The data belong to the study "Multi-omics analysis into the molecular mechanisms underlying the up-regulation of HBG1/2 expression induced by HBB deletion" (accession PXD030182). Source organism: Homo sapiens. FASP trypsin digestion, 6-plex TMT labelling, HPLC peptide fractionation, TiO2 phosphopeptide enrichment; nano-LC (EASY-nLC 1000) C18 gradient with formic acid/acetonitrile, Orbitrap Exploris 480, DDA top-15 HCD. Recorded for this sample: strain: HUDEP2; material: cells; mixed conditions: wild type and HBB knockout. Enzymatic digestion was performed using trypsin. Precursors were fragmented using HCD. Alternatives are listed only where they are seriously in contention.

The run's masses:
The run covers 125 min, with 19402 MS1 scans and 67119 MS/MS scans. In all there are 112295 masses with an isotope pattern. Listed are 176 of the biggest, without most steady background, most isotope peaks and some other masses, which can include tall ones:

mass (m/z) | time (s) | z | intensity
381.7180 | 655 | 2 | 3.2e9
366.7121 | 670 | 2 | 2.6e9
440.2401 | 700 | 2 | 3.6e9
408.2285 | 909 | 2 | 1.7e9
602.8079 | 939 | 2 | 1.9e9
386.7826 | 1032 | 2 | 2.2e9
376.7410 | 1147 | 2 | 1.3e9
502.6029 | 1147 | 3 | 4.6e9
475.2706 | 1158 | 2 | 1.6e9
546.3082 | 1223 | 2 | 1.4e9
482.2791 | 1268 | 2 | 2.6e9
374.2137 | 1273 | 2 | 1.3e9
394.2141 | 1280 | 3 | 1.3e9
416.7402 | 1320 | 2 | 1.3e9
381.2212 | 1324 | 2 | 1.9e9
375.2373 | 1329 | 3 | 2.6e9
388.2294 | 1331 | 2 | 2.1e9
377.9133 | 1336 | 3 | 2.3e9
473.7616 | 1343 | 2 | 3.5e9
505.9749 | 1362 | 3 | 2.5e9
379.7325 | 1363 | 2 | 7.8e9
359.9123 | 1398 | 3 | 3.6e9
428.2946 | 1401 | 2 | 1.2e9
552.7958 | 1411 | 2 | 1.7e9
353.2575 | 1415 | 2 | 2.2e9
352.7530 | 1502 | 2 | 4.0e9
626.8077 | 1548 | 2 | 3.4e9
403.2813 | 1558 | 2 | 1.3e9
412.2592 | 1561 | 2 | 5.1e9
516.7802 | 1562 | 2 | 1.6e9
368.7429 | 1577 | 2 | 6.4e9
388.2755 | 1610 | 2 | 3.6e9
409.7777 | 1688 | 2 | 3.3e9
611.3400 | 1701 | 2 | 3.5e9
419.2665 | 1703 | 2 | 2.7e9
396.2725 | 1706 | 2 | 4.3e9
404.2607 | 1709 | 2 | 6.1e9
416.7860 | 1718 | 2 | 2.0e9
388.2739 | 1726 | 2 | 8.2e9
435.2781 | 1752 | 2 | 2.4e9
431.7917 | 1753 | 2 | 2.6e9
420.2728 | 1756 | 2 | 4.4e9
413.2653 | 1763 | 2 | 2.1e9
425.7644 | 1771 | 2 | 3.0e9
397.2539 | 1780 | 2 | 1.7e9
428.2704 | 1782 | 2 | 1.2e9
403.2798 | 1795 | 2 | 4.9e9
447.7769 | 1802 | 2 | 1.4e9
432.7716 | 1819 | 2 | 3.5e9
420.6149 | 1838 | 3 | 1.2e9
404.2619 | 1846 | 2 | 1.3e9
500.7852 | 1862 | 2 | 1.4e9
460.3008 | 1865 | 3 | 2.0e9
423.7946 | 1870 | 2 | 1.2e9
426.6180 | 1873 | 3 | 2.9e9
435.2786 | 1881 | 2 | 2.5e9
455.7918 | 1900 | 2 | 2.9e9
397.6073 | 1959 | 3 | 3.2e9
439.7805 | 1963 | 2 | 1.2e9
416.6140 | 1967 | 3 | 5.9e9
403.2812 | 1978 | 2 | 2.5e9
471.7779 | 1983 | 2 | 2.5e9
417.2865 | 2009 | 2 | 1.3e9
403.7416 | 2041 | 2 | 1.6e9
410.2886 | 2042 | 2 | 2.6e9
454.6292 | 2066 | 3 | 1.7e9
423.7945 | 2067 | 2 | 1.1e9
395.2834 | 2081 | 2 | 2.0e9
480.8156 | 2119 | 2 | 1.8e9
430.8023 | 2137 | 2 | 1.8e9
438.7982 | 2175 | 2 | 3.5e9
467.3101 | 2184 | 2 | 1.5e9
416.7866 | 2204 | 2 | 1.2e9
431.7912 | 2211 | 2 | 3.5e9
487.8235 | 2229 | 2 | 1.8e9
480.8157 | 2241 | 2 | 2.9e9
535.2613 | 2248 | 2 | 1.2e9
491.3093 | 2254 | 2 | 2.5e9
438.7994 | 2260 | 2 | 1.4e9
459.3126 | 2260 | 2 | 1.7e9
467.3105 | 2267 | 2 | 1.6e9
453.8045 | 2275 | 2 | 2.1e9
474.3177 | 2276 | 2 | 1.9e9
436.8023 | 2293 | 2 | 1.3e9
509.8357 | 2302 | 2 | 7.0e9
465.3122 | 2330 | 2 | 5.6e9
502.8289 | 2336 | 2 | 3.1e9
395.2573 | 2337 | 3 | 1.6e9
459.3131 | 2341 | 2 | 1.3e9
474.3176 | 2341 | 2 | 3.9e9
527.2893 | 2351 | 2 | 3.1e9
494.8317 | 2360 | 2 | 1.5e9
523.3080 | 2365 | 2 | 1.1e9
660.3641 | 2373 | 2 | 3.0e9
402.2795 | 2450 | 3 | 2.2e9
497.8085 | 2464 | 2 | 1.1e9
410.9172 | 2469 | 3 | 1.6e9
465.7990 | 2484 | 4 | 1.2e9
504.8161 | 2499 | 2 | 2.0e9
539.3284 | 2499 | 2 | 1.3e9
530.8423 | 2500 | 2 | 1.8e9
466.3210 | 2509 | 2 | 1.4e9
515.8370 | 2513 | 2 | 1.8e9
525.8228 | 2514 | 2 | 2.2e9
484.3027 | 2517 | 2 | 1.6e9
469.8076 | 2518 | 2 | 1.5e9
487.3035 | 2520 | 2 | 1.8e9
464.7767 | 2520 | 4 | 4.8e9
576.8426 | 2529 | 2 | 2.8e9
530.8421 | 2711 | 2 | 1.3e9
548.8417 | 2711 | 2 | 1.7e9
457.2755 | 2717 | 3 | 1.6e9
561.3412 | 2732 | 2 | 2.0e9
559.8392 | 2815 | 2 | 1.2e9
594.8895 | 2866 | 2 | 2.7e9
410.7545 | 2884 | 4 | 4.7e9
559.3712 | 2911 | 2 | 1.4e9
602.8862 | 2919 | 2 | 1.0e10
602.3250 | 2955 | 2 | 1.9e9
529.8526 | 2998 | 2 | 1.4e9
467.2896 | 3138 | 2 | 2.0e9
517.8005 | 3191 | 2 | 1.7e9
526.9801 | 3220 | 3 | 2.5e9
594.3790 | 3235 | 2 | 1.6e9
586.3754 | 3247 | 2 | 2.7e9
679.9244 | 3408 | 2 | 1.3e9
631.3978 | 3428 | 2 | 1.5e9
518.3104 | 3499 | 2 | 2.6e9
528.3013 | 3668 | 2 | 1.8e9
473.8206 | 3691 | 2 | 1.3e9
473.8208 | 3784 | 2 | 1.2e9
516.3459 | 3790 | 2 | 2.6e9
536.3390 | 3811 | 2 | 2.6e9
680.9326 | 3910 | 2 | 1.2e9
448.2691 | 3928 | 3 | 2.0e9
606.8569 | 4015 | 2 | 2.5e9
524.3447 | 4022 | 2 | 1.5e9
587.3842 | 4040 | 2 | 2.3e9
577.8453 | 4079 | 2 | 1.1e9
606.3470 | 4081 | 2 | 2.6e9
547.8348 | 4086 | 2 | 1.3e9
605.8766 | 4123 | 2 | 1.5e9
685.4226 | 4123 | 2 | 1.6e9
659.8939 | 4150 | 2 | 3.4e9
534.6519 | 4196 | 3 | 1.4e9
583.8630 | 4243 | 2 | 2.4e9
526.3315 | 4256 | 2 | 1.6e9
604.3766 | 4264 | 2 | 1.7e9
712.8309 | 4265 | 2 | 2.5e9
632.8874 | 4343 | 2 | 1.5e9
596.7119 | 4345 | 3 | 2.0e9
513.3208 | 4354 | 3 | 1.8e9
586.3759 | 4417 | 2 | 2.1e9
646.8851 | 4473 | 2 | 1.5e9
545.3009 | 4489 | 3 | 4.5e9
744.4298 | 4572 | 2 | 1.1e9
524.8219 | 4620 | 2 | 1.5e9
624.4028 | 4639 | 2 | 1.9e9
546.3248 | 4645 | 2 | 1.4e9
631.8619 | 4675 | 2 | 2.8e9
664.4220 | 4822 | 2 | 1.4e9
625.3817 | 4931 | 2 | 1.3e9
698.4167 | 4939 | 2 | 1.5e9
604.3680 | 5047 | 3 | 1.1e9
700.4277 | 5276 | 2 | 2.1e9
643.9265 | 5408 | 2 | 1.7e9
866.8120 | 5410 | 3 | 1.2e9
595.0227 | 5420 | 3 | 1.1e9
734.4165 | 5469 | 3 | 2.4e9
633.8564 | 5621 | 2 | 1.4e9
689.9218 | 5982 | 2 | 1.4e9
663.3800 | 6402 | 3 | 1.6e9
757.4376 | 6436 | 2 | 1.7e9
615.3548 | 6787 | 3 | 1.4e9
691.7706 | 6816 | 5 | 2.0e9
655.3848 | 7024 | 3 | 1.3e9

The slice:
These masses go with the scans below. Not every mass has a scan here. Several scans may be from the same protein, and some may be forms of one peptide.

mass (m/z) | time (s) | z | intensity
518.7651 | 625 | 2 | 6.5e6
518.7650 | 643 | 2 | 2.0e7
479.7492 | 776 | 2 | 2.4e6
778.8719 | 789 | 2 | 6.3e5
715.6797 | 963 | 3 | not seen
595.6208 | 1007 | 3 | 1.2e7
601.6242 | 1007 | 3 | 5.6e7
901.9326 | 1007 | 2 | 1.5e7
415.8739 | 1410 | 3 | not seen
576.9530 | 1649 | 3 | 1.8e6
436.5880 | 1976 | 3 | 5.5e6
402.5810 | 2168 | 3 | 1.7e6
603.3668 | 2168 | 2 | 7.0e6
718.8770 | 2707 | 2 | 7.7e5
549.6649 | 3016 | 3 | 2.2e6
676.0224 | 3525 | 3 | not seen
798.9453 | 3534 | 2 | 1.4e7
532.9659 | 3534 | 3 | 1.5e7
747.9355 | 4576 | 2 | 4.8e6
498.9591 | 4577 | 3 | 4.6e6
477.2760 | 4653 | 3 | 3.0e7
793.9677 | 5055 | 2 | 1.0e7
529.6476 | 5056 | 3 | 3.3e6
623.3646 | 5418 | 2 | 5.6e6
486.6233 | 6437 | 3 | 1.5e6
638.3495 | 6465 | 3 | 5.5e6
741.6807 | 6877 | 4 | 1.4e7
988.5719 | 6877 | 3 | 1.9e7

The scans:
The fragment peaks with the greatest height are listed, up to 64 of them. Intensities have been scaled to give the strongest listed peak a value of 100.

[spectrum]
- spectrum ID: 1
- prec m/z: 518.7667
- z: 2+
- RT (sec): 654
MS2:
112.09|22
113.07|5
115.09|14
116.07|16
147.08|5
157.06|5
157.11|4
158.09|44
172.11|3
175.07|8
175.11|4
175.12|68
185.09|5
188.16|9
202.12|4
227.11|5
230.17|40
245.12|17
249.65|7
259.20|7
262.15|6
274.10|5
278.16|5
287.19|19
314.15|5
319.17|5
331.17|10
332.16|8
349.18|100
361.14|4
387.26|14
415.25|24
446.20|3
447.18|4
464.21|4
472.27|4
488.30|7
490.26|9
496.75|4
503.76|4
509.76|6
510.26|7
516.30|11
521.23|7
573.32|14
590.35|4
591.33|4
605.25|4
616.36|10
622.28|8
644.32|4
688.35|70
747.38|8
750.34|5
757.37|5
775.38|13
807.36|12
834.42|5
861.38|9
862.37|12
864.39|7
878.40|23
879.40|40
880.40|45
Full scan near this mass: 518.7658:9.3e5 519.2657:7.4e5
Call: (+229.16)-GQTGN(+0.98)SSR
Confidence: near certain
From: Eukaryotic translation initiation factor 4B (EIF4B, P23588)
Peak annotations:
112.09 → immonium R-NH3
147.08 → int SS-CO
157.06 → int SS-H2O
157.11 → y1-H2O
158.09 → y1-NH3
175.07 → int SS
175.12 → y1
230.17 → whole tag
245.12 → y2-NH3
259.20 → a1
262.15 → y2
274.10 → int TGN(+0.98)
287.19 → b1
331.17 → y3-H2O
332.16 → y3-NH3
349.18 → y3
361.14 → int TGN(+0.98)S
387.26 → a2
415.25 → b2
446.20 → y4-H2O
447.18 → y4-NH3
464.21 → y4
488.30 → a3
509.76 → prec-H2O 2+
510.26 → prec-H2O 2+ isotope
516.30 → b3
521.23 → y5
573.32 → b4
605.25 → y6-NH3
622.28 → y6
688.35 → b5
747.38 → a6
750.34 → y7
757.37 → b6-H2O
775.38 → b6

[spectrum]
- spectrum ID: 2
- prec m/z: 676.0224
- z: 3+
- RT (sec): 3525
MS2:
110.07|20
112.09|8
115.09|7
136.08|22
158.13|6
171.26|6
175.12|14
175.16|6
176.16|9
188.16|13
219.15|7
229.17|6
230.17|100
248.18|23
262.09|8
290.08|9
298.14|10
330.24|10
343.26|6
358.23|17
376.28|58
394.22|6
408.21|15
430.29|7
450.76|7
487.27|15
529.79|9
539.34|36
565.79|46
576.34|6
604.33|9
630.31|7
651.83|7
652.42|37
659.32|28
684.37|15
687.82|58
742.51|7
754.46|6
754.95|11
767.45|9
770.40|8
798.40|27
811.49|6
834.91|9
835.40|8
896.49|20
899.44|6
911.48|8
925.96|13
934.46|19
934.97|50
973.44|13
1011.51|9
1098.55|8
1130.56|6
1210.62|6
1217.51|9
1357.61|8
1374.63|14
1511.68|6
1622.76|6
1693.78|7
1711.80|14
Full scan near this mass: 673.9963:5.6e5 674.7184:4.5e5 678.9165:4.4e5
Call: (+229.16)-QEGDRLSDEDLYK(+229.16)
Confidence: near certain
From: Dedicator of cytokinesis protein 7 (DOCK7, Q96N67)
Peak annotations:
112.09 → immonium R-NH3
136.08 → immonium Y
230.17 → whole tag
330.24 → a1
358.23 → b1
376.28 → y1
408.21 → b5 2+
487.27 → b2
539.34 → y2
565.79 → b8 2+
630.31 → b9 2+
652.42 → y3
659.32 → b4
684.37 → y9 2+
687.82 → b10 2+
767.45 → y4
770.40 → y11 2+
798.40 → b5-NH3
834.91 → y12 2+
896.49 → y5
911.48 → b6-NH3
1011.51 → y6
1098.55 → y7
1130.56 → b8
1357.61 → b10-NH3
1374.63 → b10

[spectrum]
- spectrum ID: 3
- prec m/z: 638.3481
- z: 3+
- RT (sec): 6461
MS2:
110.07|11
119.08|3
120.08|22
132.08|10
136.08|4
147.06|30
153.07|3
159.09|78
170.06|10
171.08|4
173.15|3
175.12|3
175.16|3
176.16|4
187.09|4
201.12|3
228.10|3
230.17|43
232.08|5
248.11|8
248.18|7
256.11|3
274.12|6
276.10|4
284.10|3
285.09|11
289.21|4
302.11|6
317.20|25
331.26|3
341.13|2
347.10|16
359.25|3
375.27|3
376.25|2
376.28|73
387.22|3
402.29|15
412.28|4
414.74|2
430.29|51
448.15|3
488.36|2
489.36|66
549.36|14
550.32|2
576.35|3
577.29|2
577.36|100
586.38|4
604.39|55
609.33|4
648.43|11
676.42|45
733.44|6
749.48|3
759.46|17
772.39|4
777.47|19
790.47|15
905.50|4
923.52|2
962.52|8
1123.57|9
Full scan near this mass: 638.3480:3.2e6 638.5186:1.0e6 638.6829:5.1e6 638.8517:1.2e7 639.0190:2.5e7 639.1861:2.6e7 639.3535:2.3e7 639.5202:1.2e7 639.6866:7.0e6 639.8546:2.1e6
Call: [+229.1629]-SIFVTC[+71.0371]GDWDLK[+229.1629]
Confidence: very likely
From: ERI1 exoribonuclease 3 (ERI3, O43414)
Peak annotations:
120.08 → immonium F
159.09 → immonium W
201.12 → int VT
230.17 → whole tag
232.08 → int C[+71.0371]G
248.11 → int TC[+71.0371]-CO
274.12 → int DW-CO
276.10 → int TC[+71.0371]
289.21 → a1
302.11 → int DW
317.20 → b1
347.10 → int C[+71.0371]GD
359.25 → y1-NH3
376.28 → y1
387.22 → y4-NH3 2+
402.29 → a2
412.28 → b2-H2O
430.29 → b2
448.15 → int TC[+71.0371]GD
489.36 → y2
549.36 → a3
577.36 → b3
586.38 → y3-H2O
604.39 → y3
648.43 → a4
676.42 → b4
749.48 → a5
759.46 → b5-H2O
777.47 → b5
790.47 → y4
905.50 → y5
962.52 → y6
1123.57 → b8

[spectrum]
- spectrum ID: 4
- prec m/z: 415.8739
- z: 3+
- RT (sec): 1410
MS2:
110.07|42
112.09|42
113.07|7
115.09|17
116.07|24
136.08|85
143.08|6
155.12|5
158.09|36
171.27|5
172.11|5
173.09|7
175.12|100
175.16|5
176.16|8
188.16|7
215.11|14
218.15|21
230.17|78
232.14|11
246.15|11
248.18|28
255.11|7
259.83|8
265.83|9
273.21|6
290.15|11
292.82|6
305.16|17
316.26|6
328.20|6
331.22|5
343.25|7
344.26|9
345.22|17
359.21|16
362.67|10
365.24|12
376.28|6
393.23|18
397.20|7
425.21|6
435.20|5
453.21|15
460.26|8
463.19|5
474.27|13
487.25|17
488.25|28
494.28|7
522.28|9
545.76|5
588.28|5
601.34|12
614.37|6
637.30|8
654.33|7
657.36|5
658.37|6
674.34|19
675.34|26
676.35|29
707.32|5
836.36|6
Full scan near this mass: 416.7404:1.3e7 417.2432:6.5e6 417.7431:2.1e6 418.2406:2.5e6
Call: (+229.16)-YEDRYDR
Confidence: near certain
From: Eukaryotic translation initiation factor 4B (EIF4B, P23588)
Peak annotations:
112.09 → immonium R-NH3
136.08 → immonium Y
158.09 → y1-NH3
175.12 → y1
230.17 → whole tag
290.15 → y2
305.16 → y4 2+
362.67 → y5 2+
365.24 → a1
393.23 → b1
397.20 → b4 2+
435.20 → y3-H2O
453.21 → y3
494.28 → a2
522.28 → b2
637.30 → b3
707.32 → y5-NH3
836.36 → y6-NH3

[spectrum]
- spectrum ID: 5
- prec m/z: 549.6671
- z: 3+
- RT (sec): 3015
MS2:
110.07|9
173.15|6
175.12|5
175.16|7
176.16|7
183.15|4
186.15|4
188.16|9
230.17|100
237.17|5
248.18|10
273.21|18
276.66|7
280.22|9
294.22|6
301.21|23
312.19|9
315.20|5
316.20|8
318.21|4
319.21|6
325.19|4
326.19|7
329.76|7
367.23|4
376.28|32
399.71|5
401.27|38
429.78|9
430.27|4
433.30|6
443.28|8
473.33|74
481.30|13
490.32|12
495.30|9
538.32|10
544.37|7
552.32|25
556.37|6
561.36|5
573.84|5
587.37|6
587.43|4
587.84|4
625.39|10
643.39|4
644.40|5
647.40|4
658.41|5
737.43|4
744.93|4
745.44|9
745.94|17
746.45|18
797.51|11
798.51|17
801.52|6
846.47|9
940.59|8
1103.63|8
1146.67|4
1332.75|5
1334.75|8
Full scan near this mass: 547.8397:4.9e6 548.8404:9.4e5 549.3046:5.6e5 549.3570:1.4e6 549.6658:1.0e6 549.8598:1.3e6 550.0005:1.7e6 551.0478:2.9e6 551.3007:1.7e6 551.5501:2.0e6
Call: (+229.16)-K(+229.16)VDGMNAPK(+229.16)
Confidence: near certain
From: Eukaryotic translation initiation factor 4B (EIF4B, P23588)
Peak annotations:
230.17 → whole tag
237.17 → y2 2+
294.22 → b1 2+
376.28 → y1
401.27 → b3 2+
429.78 → b4 2+
473.33 → y2
495.30 → b5 2+
544.37 → y3
552.32 → b6 2+
587.43 → b1
587.84 → b7 2+
658.41 → y4
801.52 → b3
846.47 → y6
1103.63 → b6

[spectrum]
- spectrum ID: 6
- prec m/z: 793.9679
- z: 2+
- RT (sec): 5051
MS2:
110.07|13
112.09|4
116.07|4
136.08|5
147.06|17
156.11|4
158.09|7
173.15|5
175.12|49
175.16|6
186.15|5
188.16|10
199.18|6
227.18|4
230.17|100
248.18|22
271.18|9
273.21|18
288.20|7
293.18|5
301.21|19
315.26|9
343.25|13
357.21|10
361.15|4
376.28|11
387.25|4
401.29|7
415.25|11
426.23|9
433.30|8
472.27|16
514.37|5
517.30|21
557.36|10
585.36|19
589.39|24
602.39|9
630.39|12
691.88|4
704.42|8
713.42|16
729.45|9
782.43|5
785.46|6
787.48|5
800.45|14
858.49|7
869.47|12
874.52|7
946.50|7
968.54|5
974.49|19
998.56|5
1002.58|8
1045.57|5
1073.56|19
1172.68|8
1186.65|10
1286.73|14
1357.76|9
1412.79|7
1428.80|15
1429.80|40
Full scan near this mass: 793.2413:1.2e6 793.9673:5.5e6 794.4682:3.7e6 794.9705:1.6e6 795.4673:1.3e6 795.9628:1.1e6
Call: [+229.1629]-ANGLQSC[+71.0371]VIIIR
Confidence: very likely
From: Zinc finger RNA-binding protein (ZFR, Q96KR1)
Peak annotations:
112.09 → immonium R-NH3
158.09 → y1-NH3
175.12 → y1
230.17 → whole tag
271.18 → y2-NH3
273.21 → a1
288.20 → y2
301.21 → b1
361.15 → int SC[+71.0371]V
387.25 → a2
401.29 → y3
415.25 → b2
472.27 → b3
514.37 → y4
557.36 → a4
585.36 → b4
713.42 → b5
782.43 → b6-H2O
785.46 → prec-NH3 2+
787.48 → y6
800.45 → b6
874.52 → y7
946.50 → a7
974.49 → b7
1002.58 → y8
1045.57 → a8
1073.56 → b8
1172.68 → y10
1186.65 → b9
1286.73 → y11

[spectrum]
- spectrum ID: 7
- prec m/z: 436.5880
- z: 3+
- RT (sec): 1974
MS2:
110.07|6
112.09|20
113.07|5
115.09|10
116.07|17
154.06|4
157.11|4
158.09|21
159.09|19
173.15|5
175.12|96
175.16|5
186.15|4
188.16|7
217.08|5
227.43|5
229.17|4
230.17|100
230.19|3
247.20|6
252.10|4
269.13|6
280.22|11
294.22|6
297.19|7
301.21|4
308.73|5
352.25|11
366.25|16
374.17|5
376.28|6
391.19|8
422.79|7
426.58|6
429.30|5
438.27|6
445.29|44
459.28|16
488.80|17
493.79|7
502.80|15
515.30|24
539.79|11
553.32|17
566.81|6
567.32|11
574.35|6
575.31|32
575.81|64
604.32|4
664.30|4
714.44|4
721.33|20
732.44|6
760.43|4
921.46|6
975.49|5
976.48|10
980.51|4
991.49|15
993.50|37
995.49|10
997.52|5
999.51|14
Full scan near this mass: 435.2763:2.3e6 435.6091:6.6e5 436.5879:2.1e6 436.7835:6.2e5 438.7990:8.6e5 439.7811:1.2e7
Call: (+229.16)-K(+229.16)GSWSER
Confidence: near certain
From: Dedicator of cytokinesis protein 7 (DOCK7, Q96N67)
Peak annotations:
112.09 → immonium R-NH3
157.11 → y1-H2O
158.09 → y1-NH3
159.09 → immonium W
175.12 → y1
230.17 → whole tag
294.22 → b1 2+
366.25 → b3 2+
374.17 → y3-NH3
391.19 → y3
459.28 → b4 2+
493.79 → b5-H2O 2+
502.80 → b5 2+
567.32 → b6 2+
664.30 → y5
721.33 → y6

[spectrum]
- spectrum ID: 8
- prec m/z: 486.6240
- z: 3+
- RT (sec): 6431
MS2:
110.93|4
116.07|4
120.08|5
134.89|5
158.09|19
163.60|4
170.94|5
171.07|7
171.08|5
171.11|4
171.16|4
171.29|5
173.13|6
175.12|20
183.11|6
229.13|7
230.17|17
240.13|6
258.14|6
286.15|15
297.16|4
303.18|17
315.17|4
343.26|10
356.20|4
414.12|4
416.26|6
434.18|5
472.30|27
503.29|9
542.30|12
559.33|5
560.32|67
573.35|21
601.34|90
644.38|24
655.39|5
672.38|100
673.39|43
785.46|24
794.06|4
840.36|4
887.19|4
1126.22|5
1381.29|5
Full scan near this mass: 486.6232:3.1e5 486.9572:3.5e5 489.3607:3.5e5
Call: (+229.16)-LEEAILGSIGAR
Confidence: near certain
From: Dedicator of cytokinesis protein 7 (DOCK7, Q96N67)
Peak annotations:
158.09 → y1-NH3
171.11 → int LG
175.12 → y1
229.13 → y2-NH3
230.17 → whole tag
240.13 → int LGS-H2O
258.14 → int LGS
286.15 → y3-NH3
303.18 → y3
315.17 → int GSIG
343.26 → b1
416.26 → y4
472.30 → b2
503.29 → y5
542.30 → y6-H2O
560.32 → y6
573.35 → a3
601.34 → b3
644.38 → a4
655.39 → y7-H2O
672.38 → b4
673.39 → y7
785.46 → b5

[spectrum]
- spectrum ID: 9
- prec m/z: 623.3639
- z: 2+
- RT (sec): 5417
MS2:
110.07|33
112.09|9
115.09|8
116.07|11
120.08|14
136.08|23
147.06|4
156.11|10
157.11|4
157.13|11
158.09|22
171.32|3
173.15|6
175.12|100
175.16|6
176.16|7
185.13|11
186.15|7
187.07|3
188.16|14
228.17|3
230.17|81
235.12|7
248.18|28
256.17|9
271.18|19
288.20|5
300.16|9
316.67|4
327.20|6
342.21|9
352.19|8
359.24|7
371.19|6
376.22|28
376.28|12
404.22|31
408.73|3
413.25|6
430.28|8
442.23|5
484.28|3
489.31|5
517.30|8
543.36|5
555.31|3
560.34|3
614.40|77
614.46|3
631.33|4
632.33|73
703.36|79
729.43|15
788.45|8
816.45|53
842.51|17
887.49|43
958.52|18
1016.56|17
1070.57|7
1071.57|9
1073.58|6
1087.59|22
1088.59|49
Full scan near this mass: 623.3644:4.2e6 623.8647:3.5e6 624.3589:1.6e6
Call: [+229.1629]-C[+71.0371]LDALAALR
Confidence: very likely
From: Zinc finger RNA-binding protein (ZFR, Q96KR1)
Peak annotations:
112.09 → immonium R-NH3
157.11 → y1-H2O
157.13 → int AL-CO
158.09 → y1-NH3
175.12 → y1
185.13 → int AL
187.07 → int DA
230.17 → whole tag
256.17 → int ALA
271.18 → y2-NH3
288.20 → y2
300.16 → int LDA
327.20 → int ALAA
342.21 → y3-NH3
359.24 → y3
371.19 → int DALA
376.22 → a1
404.22 → b1
413.25 → y4-NH3
430.28 → y4
489.31 → a2
517.30 → b2
543.36 → y5
614.40 → y6
632.33 → b3
703.36 → b4
729.43 → y7
788.45 → a5
816.45 → b5
842.51 → y8
887.49 → b6
958.52 → b7

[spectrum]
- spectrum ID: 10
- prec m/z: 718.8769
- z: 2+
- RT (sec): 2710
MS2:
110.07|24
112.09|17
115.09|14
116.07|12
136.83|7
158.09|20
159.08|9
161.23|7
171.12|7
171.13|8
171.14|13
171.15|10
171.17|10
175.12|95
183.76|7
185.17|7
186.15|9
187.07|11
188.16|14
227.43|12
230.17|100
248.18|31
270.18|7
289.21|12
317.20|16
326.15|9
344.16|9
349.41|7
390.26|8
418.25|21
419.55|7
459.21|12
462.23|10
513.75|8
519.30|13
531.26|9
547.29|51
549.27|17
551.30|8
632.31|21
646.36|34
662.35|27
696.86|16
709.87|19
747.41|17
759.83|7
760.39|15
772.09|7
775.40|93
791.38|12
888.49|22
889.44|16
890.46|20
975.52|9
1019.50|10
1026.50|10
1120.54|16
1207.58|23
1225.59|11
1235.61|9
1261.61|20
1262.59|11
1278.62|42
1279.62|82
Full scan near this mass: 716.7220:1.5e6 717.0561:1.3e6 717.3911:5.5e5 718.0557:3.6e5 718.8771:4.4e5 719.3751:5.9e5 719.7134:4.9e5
Call: (+229.16)-STEVEISTGER
Confidence: near certain
From: Dedicator of cytokinesis protein 7 (DOCK7, Q96N67)
Peak annotations:
112.09 → immonium R-NH3
158.09 → y1-NH3
159.08 → int TG
175.12 → y1
187.07 → int GE
230.17 → whole tag
289.21 → a1
317.20 → b1
344.16 → y3-NH3
390.26 → a2
418.25 → b2
459.21 → int TEVE
462.23 → y4
519.30 → a3
547.29 → b3
549.27 → y5
646.36 → b4
662.35 → y6
709.87 → prec-H2O 2+
747.41 → a5
775.40 → b5
791.38 → y7
888.49 → b6
890.46 → y8
975.52 → b7
1019.50 → y9
1120.54 → y10

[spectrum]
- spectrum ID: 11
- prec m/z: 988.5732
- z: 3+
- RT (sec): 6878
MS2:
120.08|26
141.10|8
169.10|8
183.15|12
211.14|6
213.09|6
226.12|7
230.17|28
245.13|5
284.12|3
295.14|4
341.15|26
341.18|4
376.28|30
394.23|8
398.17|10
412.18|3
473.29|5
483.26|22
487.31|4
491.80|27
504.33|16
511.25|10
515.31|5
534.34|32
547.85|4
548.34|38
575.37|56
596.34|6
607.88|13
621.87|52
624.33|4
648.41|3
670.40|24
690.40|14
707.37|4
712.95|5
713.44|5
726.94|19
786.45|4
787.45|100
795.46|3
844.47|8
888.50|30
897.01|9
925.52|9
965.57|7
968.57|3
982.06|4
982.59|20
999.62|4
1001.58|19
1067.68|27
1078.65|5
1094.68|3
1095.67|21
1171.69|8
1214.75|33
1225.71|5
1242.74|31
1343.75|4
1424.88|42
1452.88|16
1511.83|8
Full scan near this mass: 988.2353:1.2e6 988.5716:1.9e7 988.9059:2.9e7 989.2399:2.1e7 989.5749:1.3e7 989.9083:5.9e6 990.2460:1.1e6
Call: (+229.16)-ERPISLGIFPLPAGDGLLTPDAQK(+229.16)
Confidence: near certain
From: C-Jun-amino-terminal kinase-interacting protein 4 (SPAG9, O60271)
Peak annotations:
120.08 → immonium F
141.10 → int PA-CO
169.10 → int PA
183.15 → int PI-CO
211.14 → int PI
213.09 → int PD
226.12 → int PAG
230.17 → whole tag
245.13 → int FP
284.12 → int PDA
341.15 → int PAGD
376.28 → y1
394.23 → y5 2+
398.17 → int PAGDG
412.18 → int PDAQ
487.31 → y2-NH3
491.80 → b7 2+
504.33 → y2
511.25 → int PAGDGL
515.31 → b2
548.34 → b8 2+
575.37 → y3
621.87 → b9 2+
670.40 → b10 2+
690.40 → y4
726.94 → b11 2+
787.45 → y5
795.46 → b5-NH3
888.50 → y6
897.01 → b15 2+
925.52 → b16 2+
965.57 → b7-NH3
982.06 → b17 2+
982.59 → b7
1001.58 → y7
1067.68 → a8
1078.65 → b8-NH3
1095.67 → b8
1171.69 → y9
1214.75 → a9
1225.71 → b9-NH3
1242.74 → b9
1343.75 → y11
1424.88 → a11
1452.88 → b11
1511.83 → y13

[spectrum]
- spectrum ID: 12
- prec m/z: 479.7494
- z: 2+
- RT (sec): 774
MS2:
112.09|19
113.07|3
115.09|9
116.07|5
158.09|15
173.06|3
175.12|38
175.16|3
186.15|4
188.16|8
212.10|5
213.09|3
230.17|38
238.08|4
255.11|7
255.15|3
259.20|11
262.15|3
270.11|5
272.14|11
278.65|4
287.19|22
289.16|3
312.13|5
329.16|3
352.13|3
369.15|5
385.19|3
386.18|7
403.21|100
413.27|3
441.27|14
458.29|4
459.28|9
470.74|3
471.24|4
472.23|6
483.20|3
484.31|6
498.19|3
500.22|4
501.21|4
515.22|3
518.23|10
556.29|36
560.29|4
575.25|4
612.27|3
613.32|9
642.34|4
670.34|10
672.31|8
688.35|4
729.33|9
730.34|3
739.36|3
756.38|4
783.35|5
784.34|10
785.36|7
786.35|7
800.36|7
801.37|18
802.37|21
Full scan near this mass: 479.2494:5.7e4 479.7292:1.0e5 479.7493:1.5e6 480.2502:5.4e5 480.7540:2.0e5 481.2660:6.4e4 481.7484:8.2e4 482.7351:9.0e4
Call: (+229.16)-GPGDGGNR
Confidence: near certain
From: Eukaryotic translation initiation factor 4B (EIF4B, P23588)
Peak annotations:
112.09 → immonium R-NH3
158.09 → y1-NH3
173.06 → int GD
175.12 → y1
230.17 → whole tag
259.20 → a1
270.11 → int PGD
272.14 → y2-NH3
287.19 → b1
289.16 → y2
329.16 → y3-NH3
385.19 → y4-H2O
386.18 → y4-NH3
403.21 → y4
413.27 → a3
441.27 → b3
470.74 → prec-H2O 2+
471.24 → prec-NH3 2+
498.19 → int PGDGGN
500.22 → y5-H2O
501.21 → y5-NH3
518.23 → y5
556.29 → b4
575.25 → y6
613.32 → b5
642.34 → a6
670.34 → b6
672.31 → y7

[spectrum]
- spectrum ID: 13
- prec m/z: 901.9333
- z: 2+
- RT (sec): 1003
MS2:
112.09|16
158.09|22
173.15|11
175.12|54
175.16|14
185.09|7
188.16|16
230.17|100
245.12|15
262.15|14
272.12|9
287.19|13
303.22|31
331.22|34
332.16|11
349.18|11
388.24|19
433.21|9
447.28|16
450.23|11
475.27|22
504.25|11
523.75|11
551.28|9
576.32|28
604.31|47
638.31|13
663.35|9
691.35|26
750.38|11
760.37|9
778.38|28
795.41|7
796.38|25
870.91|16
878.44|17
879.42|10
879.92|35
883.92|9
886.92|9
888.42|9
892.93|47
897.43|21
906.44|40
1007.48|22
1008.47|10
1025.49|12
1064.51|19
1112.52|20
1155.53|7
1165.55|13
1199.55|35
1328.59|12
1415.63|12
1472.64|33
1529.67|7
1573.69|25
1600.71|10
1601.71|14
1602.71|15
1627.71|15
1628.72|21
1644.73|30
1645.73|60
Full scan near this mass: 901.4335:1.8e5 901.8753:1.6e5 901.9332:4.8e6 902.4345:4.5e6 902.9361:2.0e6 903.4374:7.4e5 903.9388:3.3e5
Call: (+229.16)-TGSESSQTGTSTTSSR
Confidence: near certain
From: Eukaryotic translation initiation factor 4B (EIF4B, P23588)
Peak annotations:
112.09 → immonium R-NH3
158.09 → y1-NH3
175.12 → y1
230.17 → whole tag
245.12 → y2-NH3
262.15 → y2
303.22 → a1
331.22 → b1
332.16 → y3-NH3
349.18 → y3
388.24 → b2
433.21 → y4-NH3
447.28 → a3
450.23 → y4
475.27 → b3
504.25 → y10-H2O 2+
551.28 → y5
576.32 → a4
604.31 → b4
638.31 → y6
663.35 → a5
691.35 → b5
750.38 → a6
760.37 → b6-H2O
778.38 → b6
796.38 → y8
878.44 → a7
879.42 → y9-H2O
888.42 → b7-H2O
892.93 → prec-H2O 2+
897.43 → y9
906.44 → b7
1007.48 → b8
1025.49 → y10
1064.51 → b9
1112.52 → y11
1165.55 → b10
1199.55 → y12
1328.59 → y13
1415.63 → y14
1472.64 → y15

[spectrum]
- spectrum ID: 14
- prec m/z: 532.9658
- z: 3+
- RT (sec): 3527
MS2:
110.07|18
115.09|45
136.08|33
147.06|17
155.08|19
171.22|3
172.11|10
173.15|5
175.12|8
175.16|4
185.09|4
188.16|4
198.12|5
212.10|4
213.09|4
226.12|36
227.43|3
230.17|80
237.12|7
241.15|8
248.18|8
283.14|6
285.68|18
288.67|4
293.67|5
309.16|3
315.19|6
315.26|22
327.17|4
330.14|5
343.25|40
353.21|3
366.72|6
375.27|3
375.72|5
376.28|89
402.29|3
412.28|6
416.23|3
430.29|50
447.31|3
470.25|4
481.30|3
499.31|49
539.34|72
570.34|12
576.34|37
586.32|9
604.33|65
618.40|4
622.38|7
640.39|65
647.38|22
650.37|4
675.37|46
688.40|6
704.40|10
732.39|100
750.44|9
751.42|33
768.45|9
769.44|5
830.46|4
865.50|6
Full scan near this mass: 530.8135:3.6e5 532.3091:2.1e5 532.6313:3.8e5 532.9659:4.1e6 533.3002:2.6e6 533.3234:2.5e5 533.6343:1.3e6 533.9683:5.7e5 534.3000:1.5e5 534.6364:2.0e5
Call: [+229.1629]-ISC[+71.0371]AGPQTYK[+229.1629]
Confidence: very likely
From: Zinc finger RNA-binding protein (ZFR, Q96KR1)
Peak annotations:
136.08 → immonium Y
155.08 → int GP
198.12 → int PQ-CO
226.12 → int PQ
230.17 → whole tag
283.14 → int GPQ
309.16 → int PQT-H2O
315.26 → a1
327.17 → int PQT
343.25 → b1
375.72 → y4-H2O 2+
376.28 → y1
402.29 → a2
412.28 → b2-H2O
430.29 → b2
539.34 → y2
576.34 → a3
586.32 → b3-H2O
604.33 → b3
622.38 → y3-H2O
640.39 → y3
647.38 → a4
675.37 → b4
704.40 → a5
732.39 → b5
750.44 → y4-H2O
751.42 → y4-NH3
768.45 → y4
865.50 → y5

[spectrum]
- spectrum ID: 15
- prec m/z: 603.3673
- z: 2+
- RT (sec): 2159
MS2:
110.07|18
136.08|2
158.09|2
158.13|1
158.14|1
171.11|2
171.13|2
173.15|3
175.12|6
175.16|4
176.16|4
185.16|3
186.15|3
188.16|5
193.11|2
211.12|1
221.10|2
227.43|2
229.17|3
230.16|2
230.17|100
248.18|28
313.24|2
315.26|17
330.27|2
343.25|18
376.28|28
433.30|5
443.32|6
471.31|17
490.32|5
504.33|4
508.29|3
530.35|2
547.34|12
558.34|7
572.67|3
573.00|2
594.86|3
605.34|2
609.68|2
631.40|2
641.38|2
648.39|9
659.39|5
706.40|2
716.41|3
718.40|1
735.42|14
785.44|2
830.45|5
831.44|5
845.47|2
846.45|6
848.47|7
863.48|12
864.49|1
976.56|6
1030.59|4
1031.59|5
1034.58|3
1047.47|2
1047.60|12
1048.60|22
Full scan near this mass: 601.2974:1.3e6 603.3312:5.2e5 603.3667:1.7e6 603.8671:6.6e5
Call: (+229.16)-LQSTGNK(+229.16)
Confidence: near certain
From: Zinc finger RNA-binding protein (ZFR, Q96KR1)
Peak annotations:
230.17 → whole tag
315.26 → a1
343.25 → b1
376.28 → y1
443.32 → a2
471.31 → b2
490.32 → y2
530.35 → a3
547.34 → y3
558.34 → b3
594.86 → prec-NH3 2+
631.40 → a4
641.38 → b4-H2O
648.39 → y4
659.39 → b4
716.41 → b5
718.40 → y5-NH3
735.42 → y5
830.45 → b6
845.47 → y6-H2O
846.45 → y6-NH3
863.48 → y6

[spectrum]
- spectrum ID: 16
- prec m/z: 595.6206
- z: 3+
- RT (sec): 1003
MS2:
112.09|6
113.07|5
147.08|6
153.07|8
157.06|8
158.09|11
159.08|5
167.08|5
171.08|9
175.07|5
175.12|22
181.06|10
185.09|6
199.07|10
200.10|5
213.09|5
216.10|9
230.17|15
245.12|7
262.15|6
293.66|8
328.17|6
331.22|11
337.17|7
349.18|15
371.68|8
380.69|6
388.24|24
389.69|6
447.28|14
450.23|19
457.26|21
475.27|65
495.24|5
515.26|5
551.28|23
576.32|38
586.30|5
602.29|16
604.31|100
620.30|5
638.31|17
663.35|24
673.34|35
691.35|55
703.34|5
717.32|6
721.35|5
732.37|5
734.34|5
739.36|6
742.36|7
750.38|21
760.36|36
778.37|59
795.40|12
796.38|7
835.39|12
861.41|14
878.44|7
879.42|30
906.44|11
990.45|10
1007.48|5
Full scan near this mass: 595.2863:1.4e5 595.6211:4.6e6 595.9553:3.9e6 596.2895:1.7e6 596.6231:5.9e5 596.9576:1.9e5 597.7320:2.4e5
Call: no reliable match

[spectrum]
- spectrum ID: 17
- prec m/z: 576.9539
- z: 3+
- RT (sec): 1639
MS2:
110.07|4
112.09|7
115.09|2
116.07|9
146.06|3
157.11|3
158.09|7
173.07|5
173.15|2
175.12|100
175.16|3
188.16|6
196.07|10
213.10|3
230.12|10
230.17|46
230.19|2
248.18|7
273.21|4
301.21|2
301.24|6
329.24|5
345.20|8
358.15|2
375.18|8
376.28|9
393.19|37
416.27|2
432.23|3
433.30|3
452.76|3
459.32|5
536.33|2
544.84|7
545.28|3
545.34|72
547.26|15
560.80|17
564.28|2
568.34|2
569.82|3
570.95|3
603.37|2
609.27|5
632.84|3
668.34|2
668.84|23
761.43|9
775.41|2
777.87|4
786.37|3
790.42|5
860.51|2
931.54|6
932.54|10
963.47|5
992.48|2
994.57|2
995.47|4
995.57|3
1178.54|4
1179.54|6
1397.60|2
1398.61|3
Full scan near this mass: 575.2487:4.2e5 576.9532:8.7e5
Call: (+229.16)-DSDK(+229.16)TDTDW(+31.99)R
Confidence: very likely
From: Eukaryotic translation initiation factor 4B (EIF4B, P23588)
Peak annotations:
112.09 → immonium R-NH3
157.11 → y1-H2O
158.09 → y1-NH3
175.12 → y1
230.17 → whole tag
345.20 → b1
375.18 → y2-H2O
393.19 → y2
432.23 → b2
452.76 → b4 2+
547.26 → b3
560.80 → b6 2+
570.95 → prec-H2O 3+
609.27 → y4
668.84 → b8 2+
777.87 → b9 2+

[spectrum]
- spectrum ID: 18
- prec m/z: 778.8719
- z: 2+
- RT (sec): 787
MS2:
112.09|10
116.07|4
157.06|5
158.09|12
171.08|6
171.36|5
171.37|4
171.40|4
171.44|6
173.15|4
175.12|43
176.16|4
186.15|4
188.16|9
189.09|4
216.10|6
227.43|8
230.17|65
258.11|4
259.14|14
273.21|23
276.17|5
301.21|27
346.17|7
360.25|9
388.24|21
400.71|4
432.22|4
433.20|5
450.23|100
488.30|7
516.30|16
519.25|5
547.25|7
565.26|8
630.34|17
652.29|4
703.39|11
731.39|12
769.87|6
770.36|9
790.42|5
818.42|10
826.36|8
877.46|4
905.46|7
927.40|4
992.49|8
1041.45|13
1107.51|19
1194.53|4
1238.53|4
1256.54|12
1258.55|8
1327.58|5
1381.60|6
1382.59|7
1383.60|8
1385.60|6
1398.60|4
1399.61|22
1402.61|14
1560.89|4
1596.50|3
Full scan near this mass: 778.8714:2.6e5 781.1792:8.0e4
Call: (+229.16)-ASQNTSSSN(+0.98)SSTR
Confidence: near certain
From: Zinc finger RNA-binding protein (ZFR, Q96KR1)
Peak annotations:
112.09 → immonium R-NH3
158.09 → y1-NH3
171.08 → int TS-H2O
175.12 → y1
189.09 → int TS
216.10 → int SQ
230.17 → whole tag
259.14 → y2-NH3
273.21 → a1
276.17 → y2
301.21 → b1
346.17 → y3-NH3
360.25 → a2
388.24 → b2
432.22 → y4-H2O
433.20 → y4-NH3
450.23 → y4
488.30 → a3
516.30 → b3
547.25 → y5-H2O
565.26 → y5
630.34 → b4
652.29 → y6
703.39 → a5
731.39 → b5
769.87 → prec-H2O 2+
770.36 → prec-NH3 2+
790.42 → a6
818.42 → b6
826.36 → y8
877.46 → a7
905.46 → b7
927.40 → y9
992.49 → b8
1041.45 → y10
1107.51 → b9
1194.53 → b10
1238.53 → y12-H2O
1256.54 → y12

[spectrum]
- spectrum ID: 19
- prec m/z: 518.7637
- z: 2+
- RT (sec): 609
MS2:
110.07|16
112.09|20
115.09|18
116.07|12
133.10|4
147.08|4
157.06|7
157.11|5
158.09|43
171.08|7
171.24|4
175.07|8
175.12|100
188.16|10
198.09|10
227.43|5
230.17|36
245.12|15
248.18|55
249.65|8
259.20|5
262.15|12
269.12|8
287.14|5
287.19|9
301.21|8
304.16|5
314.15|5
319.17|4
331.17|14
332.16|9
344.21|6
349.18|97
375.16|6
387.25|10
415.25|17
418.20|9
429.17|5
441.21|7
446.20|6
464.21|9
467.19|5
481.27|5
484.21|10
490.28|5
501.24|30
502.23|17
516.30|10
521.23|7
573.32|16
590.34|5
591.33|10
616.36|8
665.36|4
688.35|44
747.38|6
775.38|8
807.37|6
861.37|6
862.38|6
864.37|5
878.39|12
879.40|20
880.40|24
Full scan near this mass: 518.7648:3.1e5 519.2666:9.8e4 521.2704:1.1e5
Same precursor as scan 1. Recurring here: that scan's b4, b5, b6, y1, y2, y3, y4 and y5.
Call: (+229.16)-GQTGN(+0.98)SSR
Confidence: near certain
From: Eukaryotic translation initiation factor 4B (EIF4B, P23588)
Peak annotations:
112.09 → immonium R-NH3
147.08 → int SS-CO
157.06 → int SS-H2O
157.11 → y1-H2O
158.09 → y1-NH3
175.07 → int SS
175.12 → y1
230.17 → whole tag
245.12 → y2-NH3
259.20 → a1
262.15 → y2
269.12 → int QTG-H2O
287.14 → int QTG
287.19 → b1
331.17 → y3-H2O
332.16 → y3-NH3
349.18 → y3
387.25 → a2
415.25 → b2
446.20 → y4-H2O
464.21 → y4
516.30 → b3
521.23 → y5
573.32 → b4
688.35 → b5
747.38 → a6
775.38 → b6

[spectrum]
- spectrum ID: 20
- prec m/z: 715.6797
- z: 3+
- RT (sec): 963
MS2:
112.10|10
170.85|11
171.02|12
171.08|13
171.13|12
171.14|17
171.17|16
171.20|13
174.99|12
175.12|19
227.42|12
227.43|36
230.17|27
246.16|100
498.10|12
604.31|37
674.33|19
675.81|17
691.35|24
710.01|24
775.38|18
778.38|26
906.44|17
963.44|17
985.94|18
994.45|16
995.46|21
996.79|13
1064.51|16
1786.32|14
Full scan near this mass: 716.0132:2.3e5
Against scan 13, the neutral mass is about 342.17 Da heavier. Shared peaks include scan 13's b4, b5, b6, b7, b9 and y1.
Call: (+229.16)-TGSESSQTGTSTTSSRN(+0.98)AR
Confidence: likely
From: Eukaryotic translation initiation factor 4B (EIF4B, P23588), if the peptide is right
Peak annotations:
175.12 → y1
230.17 → whole tag
246.16 → y2
604.31 → b4
674.33 → y6-NH3
675.81 → y13-NH3 2+
691.35 → b5
710.01 → prec-NH3 3+
775.38 → y7-NH3
778.38 → b6
906.44 → b7
963.44 → y9-NH3
1064.51 → b9

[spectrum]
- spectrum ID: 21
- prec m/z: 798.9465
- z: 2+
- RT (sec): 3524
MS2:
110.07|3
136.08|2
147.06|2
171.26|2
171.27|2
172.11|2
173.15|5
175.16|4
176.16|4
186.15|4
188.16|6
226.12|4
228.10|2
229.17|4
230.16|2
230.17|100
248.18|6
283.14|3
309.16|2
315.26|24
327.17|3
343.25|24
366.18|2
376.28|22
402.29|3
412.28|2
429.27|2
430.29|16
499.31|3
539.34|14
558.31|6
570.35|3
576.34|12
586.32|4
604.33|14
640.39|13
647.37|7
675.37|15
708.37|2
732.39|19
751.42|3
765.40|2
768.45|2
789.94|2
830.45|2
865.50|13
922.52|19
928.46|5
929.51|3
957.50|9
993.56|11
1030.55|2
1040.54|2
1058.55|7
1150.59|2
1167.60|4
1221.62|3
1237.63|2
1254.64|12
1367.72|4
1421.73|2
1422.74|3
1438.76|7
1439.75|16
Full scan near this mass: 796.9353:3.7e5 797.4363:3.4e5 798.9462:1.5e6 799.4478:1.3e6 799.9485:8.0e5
The same neutral mass as scan 14, at another charge and at about the same time. Recurring here: that scan's b3, b4, b5, y1, y2, y3, y4 and y5.
Call: [+229.1629]-ISC[+71.0371]AGPQTYK[+229.1629]
Confidence: very likely
From: Zinc finger RNA-binding protein (ZFR, Q96KR1)
Peak annotations:
136.08 → immonium Y
226.12 → int PQ
230.17 → whole tag
283.14 → int GPQ
309.16 → int PQT-H2O
315.26 → a1
327.17 → int PQT
343.25 → b1
376.28 → y1
402.29 → a2
412.28 → b2-H2O
430.29 → b2
539.34 → y2
576.34 → a3
586.32 → b3-H2O
604.33 → b3
640.39 → y3
647.37 → a4
675.37 → b4
732.39 → b5
751.42 → y4-NH3
768.45 → y4
789.94 → prec-H2O 2+
865.50 → y5
922.52 → y6
929.51 → a7
957.50 → b7
993.56 → y7
1030.55 → a8
1040.54 → b8-H2O
1058.55 → b8
1167.60 → y8
1221.62 → b9
1254.64 → y9

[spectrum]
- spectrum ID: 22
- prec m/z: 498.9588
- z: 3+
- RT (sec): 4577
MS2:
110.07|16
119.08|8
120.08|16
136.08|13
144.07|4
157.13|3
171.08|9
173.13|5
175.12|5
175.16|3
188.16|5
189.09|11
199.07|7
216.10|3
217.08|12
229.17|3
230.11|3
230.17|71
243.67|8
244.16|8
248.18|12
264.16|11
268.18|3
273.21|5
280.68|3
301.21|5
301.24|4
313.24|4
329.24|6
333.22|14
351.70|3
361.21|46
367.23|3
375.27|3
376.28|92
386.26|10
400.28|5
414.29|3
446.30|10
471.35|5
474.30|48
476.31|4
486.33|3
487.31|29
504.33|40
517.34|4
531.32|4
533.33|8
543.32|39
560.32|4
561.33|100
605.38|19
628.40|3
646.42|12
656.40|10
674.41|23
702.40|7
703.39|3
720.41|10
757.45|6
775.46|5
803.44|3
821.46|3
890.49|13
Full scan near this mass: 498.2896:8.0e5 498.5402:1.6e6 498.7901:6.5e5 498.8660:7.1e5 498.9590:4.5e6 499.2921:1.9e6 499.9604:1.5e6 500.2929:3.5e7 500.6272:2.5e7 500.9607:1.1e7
Call: (+229.16)-MISLTDTQK(+229.16)
Confidence: near certain
From: Vesicle transport protein GOT1B (GOLT1B, Q9Y3E0)
Peak annotations:
189.09 → int TD-CO
199.07 → int TD-H2O
217.08 → int TD
230.11 → int TQ
230.17 → whole tag
244.16 → y2-NH3 2+
333.22 → a1
351.70 → y4-H2O 2+
361.21 → b1
376.28 → y1
446.30 → a2
474.30 → b2
486.33 → y2-H2O
487.31 → y2-NH3
504.33 → y2
533.33 → a3
543.32 → b3-H2O
561.33 → b3
605.38 → y3
646.42 → a4
656.40 → b4-H2O
674.41 → b4
702.40 → y4-H2O
720.41 → y4
757.45 → b5-H2O
775.46 → b5
803.44 → y5-H2O
821.46 → y5
890.49 → b6

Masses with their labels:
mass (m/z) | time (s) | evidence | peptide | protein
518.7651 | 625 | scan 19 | (+229.16)-GQTGN(+0.98)SSR | EIF4B
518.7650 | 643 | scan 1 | (+229.16)-GQTGN(+0.98)SSR | EIF4B
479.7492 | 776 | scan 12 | (+229.16)-GPGDGGNR | EIF4B
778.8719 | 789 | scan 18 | (+229.16)-ASQNTSSSN(+0.98)SSTR | ZFR
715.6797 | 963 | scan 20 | (+229.16)-TGSESSQTGTSTTSSRN(+0.98)AR (uncertain) | EIF4B, if the peptide is right
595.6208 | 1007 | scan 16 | unassigned | -
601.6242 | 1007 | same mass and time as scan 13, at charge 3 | (+229.16)-TGSESSQTGTSTTSSR | EIF4B
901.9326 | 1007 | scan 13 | (+229.16)-TGSESSQTGTSTTSSR | EIF4B
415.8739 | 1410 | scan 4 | (+229.16)-YEDRYDR | EIF4B
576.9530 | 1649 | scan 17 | (+229.16)-DSDK(+229.16)TDTDW(+31.99)R | EIF4B
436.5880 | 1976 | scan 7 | (+229.16)-K(+229.16)GSWSER | DOCK7
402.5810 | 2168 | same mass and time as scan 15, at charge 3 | (+229.16)-LQSTGNK(+229.16) | ZFR
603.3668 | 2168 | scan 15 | (+229.16)-LQSTGNK(+229.16) | ZFR
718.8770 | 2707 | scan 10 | (+229.16)-STEVEISTGER | DOCK7
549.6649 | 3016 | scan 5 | (+229.16)-K(+229.16)VDGMNAPK(+229.16) | EIF4B
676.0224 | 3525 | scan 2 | (+229.16)-QEGDRLSDEDLYK(+229.16) | DOCK7
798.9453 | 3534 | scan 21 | [+229.1629]-ISC[+71.0371]AGPQTYK[+229.1629] | ZFR
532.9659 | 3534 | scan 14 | [+229.1629]-ISC[+71.0371]AGPQTYK[+229.1629] | ZFR
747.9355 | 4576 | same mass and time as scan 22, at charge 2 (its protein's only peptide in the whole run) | (+229.16)-MISLTDTQK(+229.16) | GOLT1B (rests on one peptide)
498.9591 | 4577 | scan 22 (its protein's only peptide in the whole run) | (+229.16)-MISLTDTQK(+229.16) | GOLT1B (rests on one peptide)
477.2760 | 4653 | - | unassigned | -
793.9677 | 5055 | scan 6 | [+229.1629]-ANGLQSC[+71.0371]VIIIR | ZFR
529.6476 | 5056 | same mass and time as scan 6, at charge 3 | [+229.1629]-ANGLQSC[+71.0371]VIIIR | ZFR
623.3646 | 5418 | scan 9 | [+229.1629]-C[+71.0371]LDALAALR | ZFR
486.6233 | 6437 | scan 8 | (+229.16)-LEEAILGSIGAR | DOCK7
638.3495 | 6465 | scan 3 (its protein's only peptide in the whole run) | [+229.1629]-SIFVTC[+71.0371]GDWDLK[+229.1629] | ERI3 (rests on one peptide)
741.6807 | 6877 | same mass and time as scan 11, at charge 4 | (+229.16)-ERPISLGIFPLPAGDGLLTPDAQK(+229.16) | SPAG9
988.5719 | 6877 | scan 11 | (+229.16)-ERPISLGIFPLPAGDGLLTPDAQK(+229.16) | SPAG9

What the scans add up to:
- Scans 1, 4, 5, 12, 13, 17 and 19: 6 peptides of Eukaryotic translation initiation factor 4B (EIF4B, P23588). These scans cover residues 191-200, 298-304, 420-435 and 529-553 of its 611 residues. Scan 20 may belong here too.
- Scans 2, 7, 8 and 10: 4 peptides of Dedicator of cytokinesis protein 7 (DOCK7, Q96N67). These scans cover residues 419-436, 475-487 and 1396-1407 of its 2140 residues.
- Scans 6, 9, 14, 15, 18 and 21: 5 peptides of Zinc finger RNA-binding protein (ZFR, Q96KR1). These scans cover residues 338-347, 364-376, 510-516, 899-907 and 916-927 of its 1074 residues.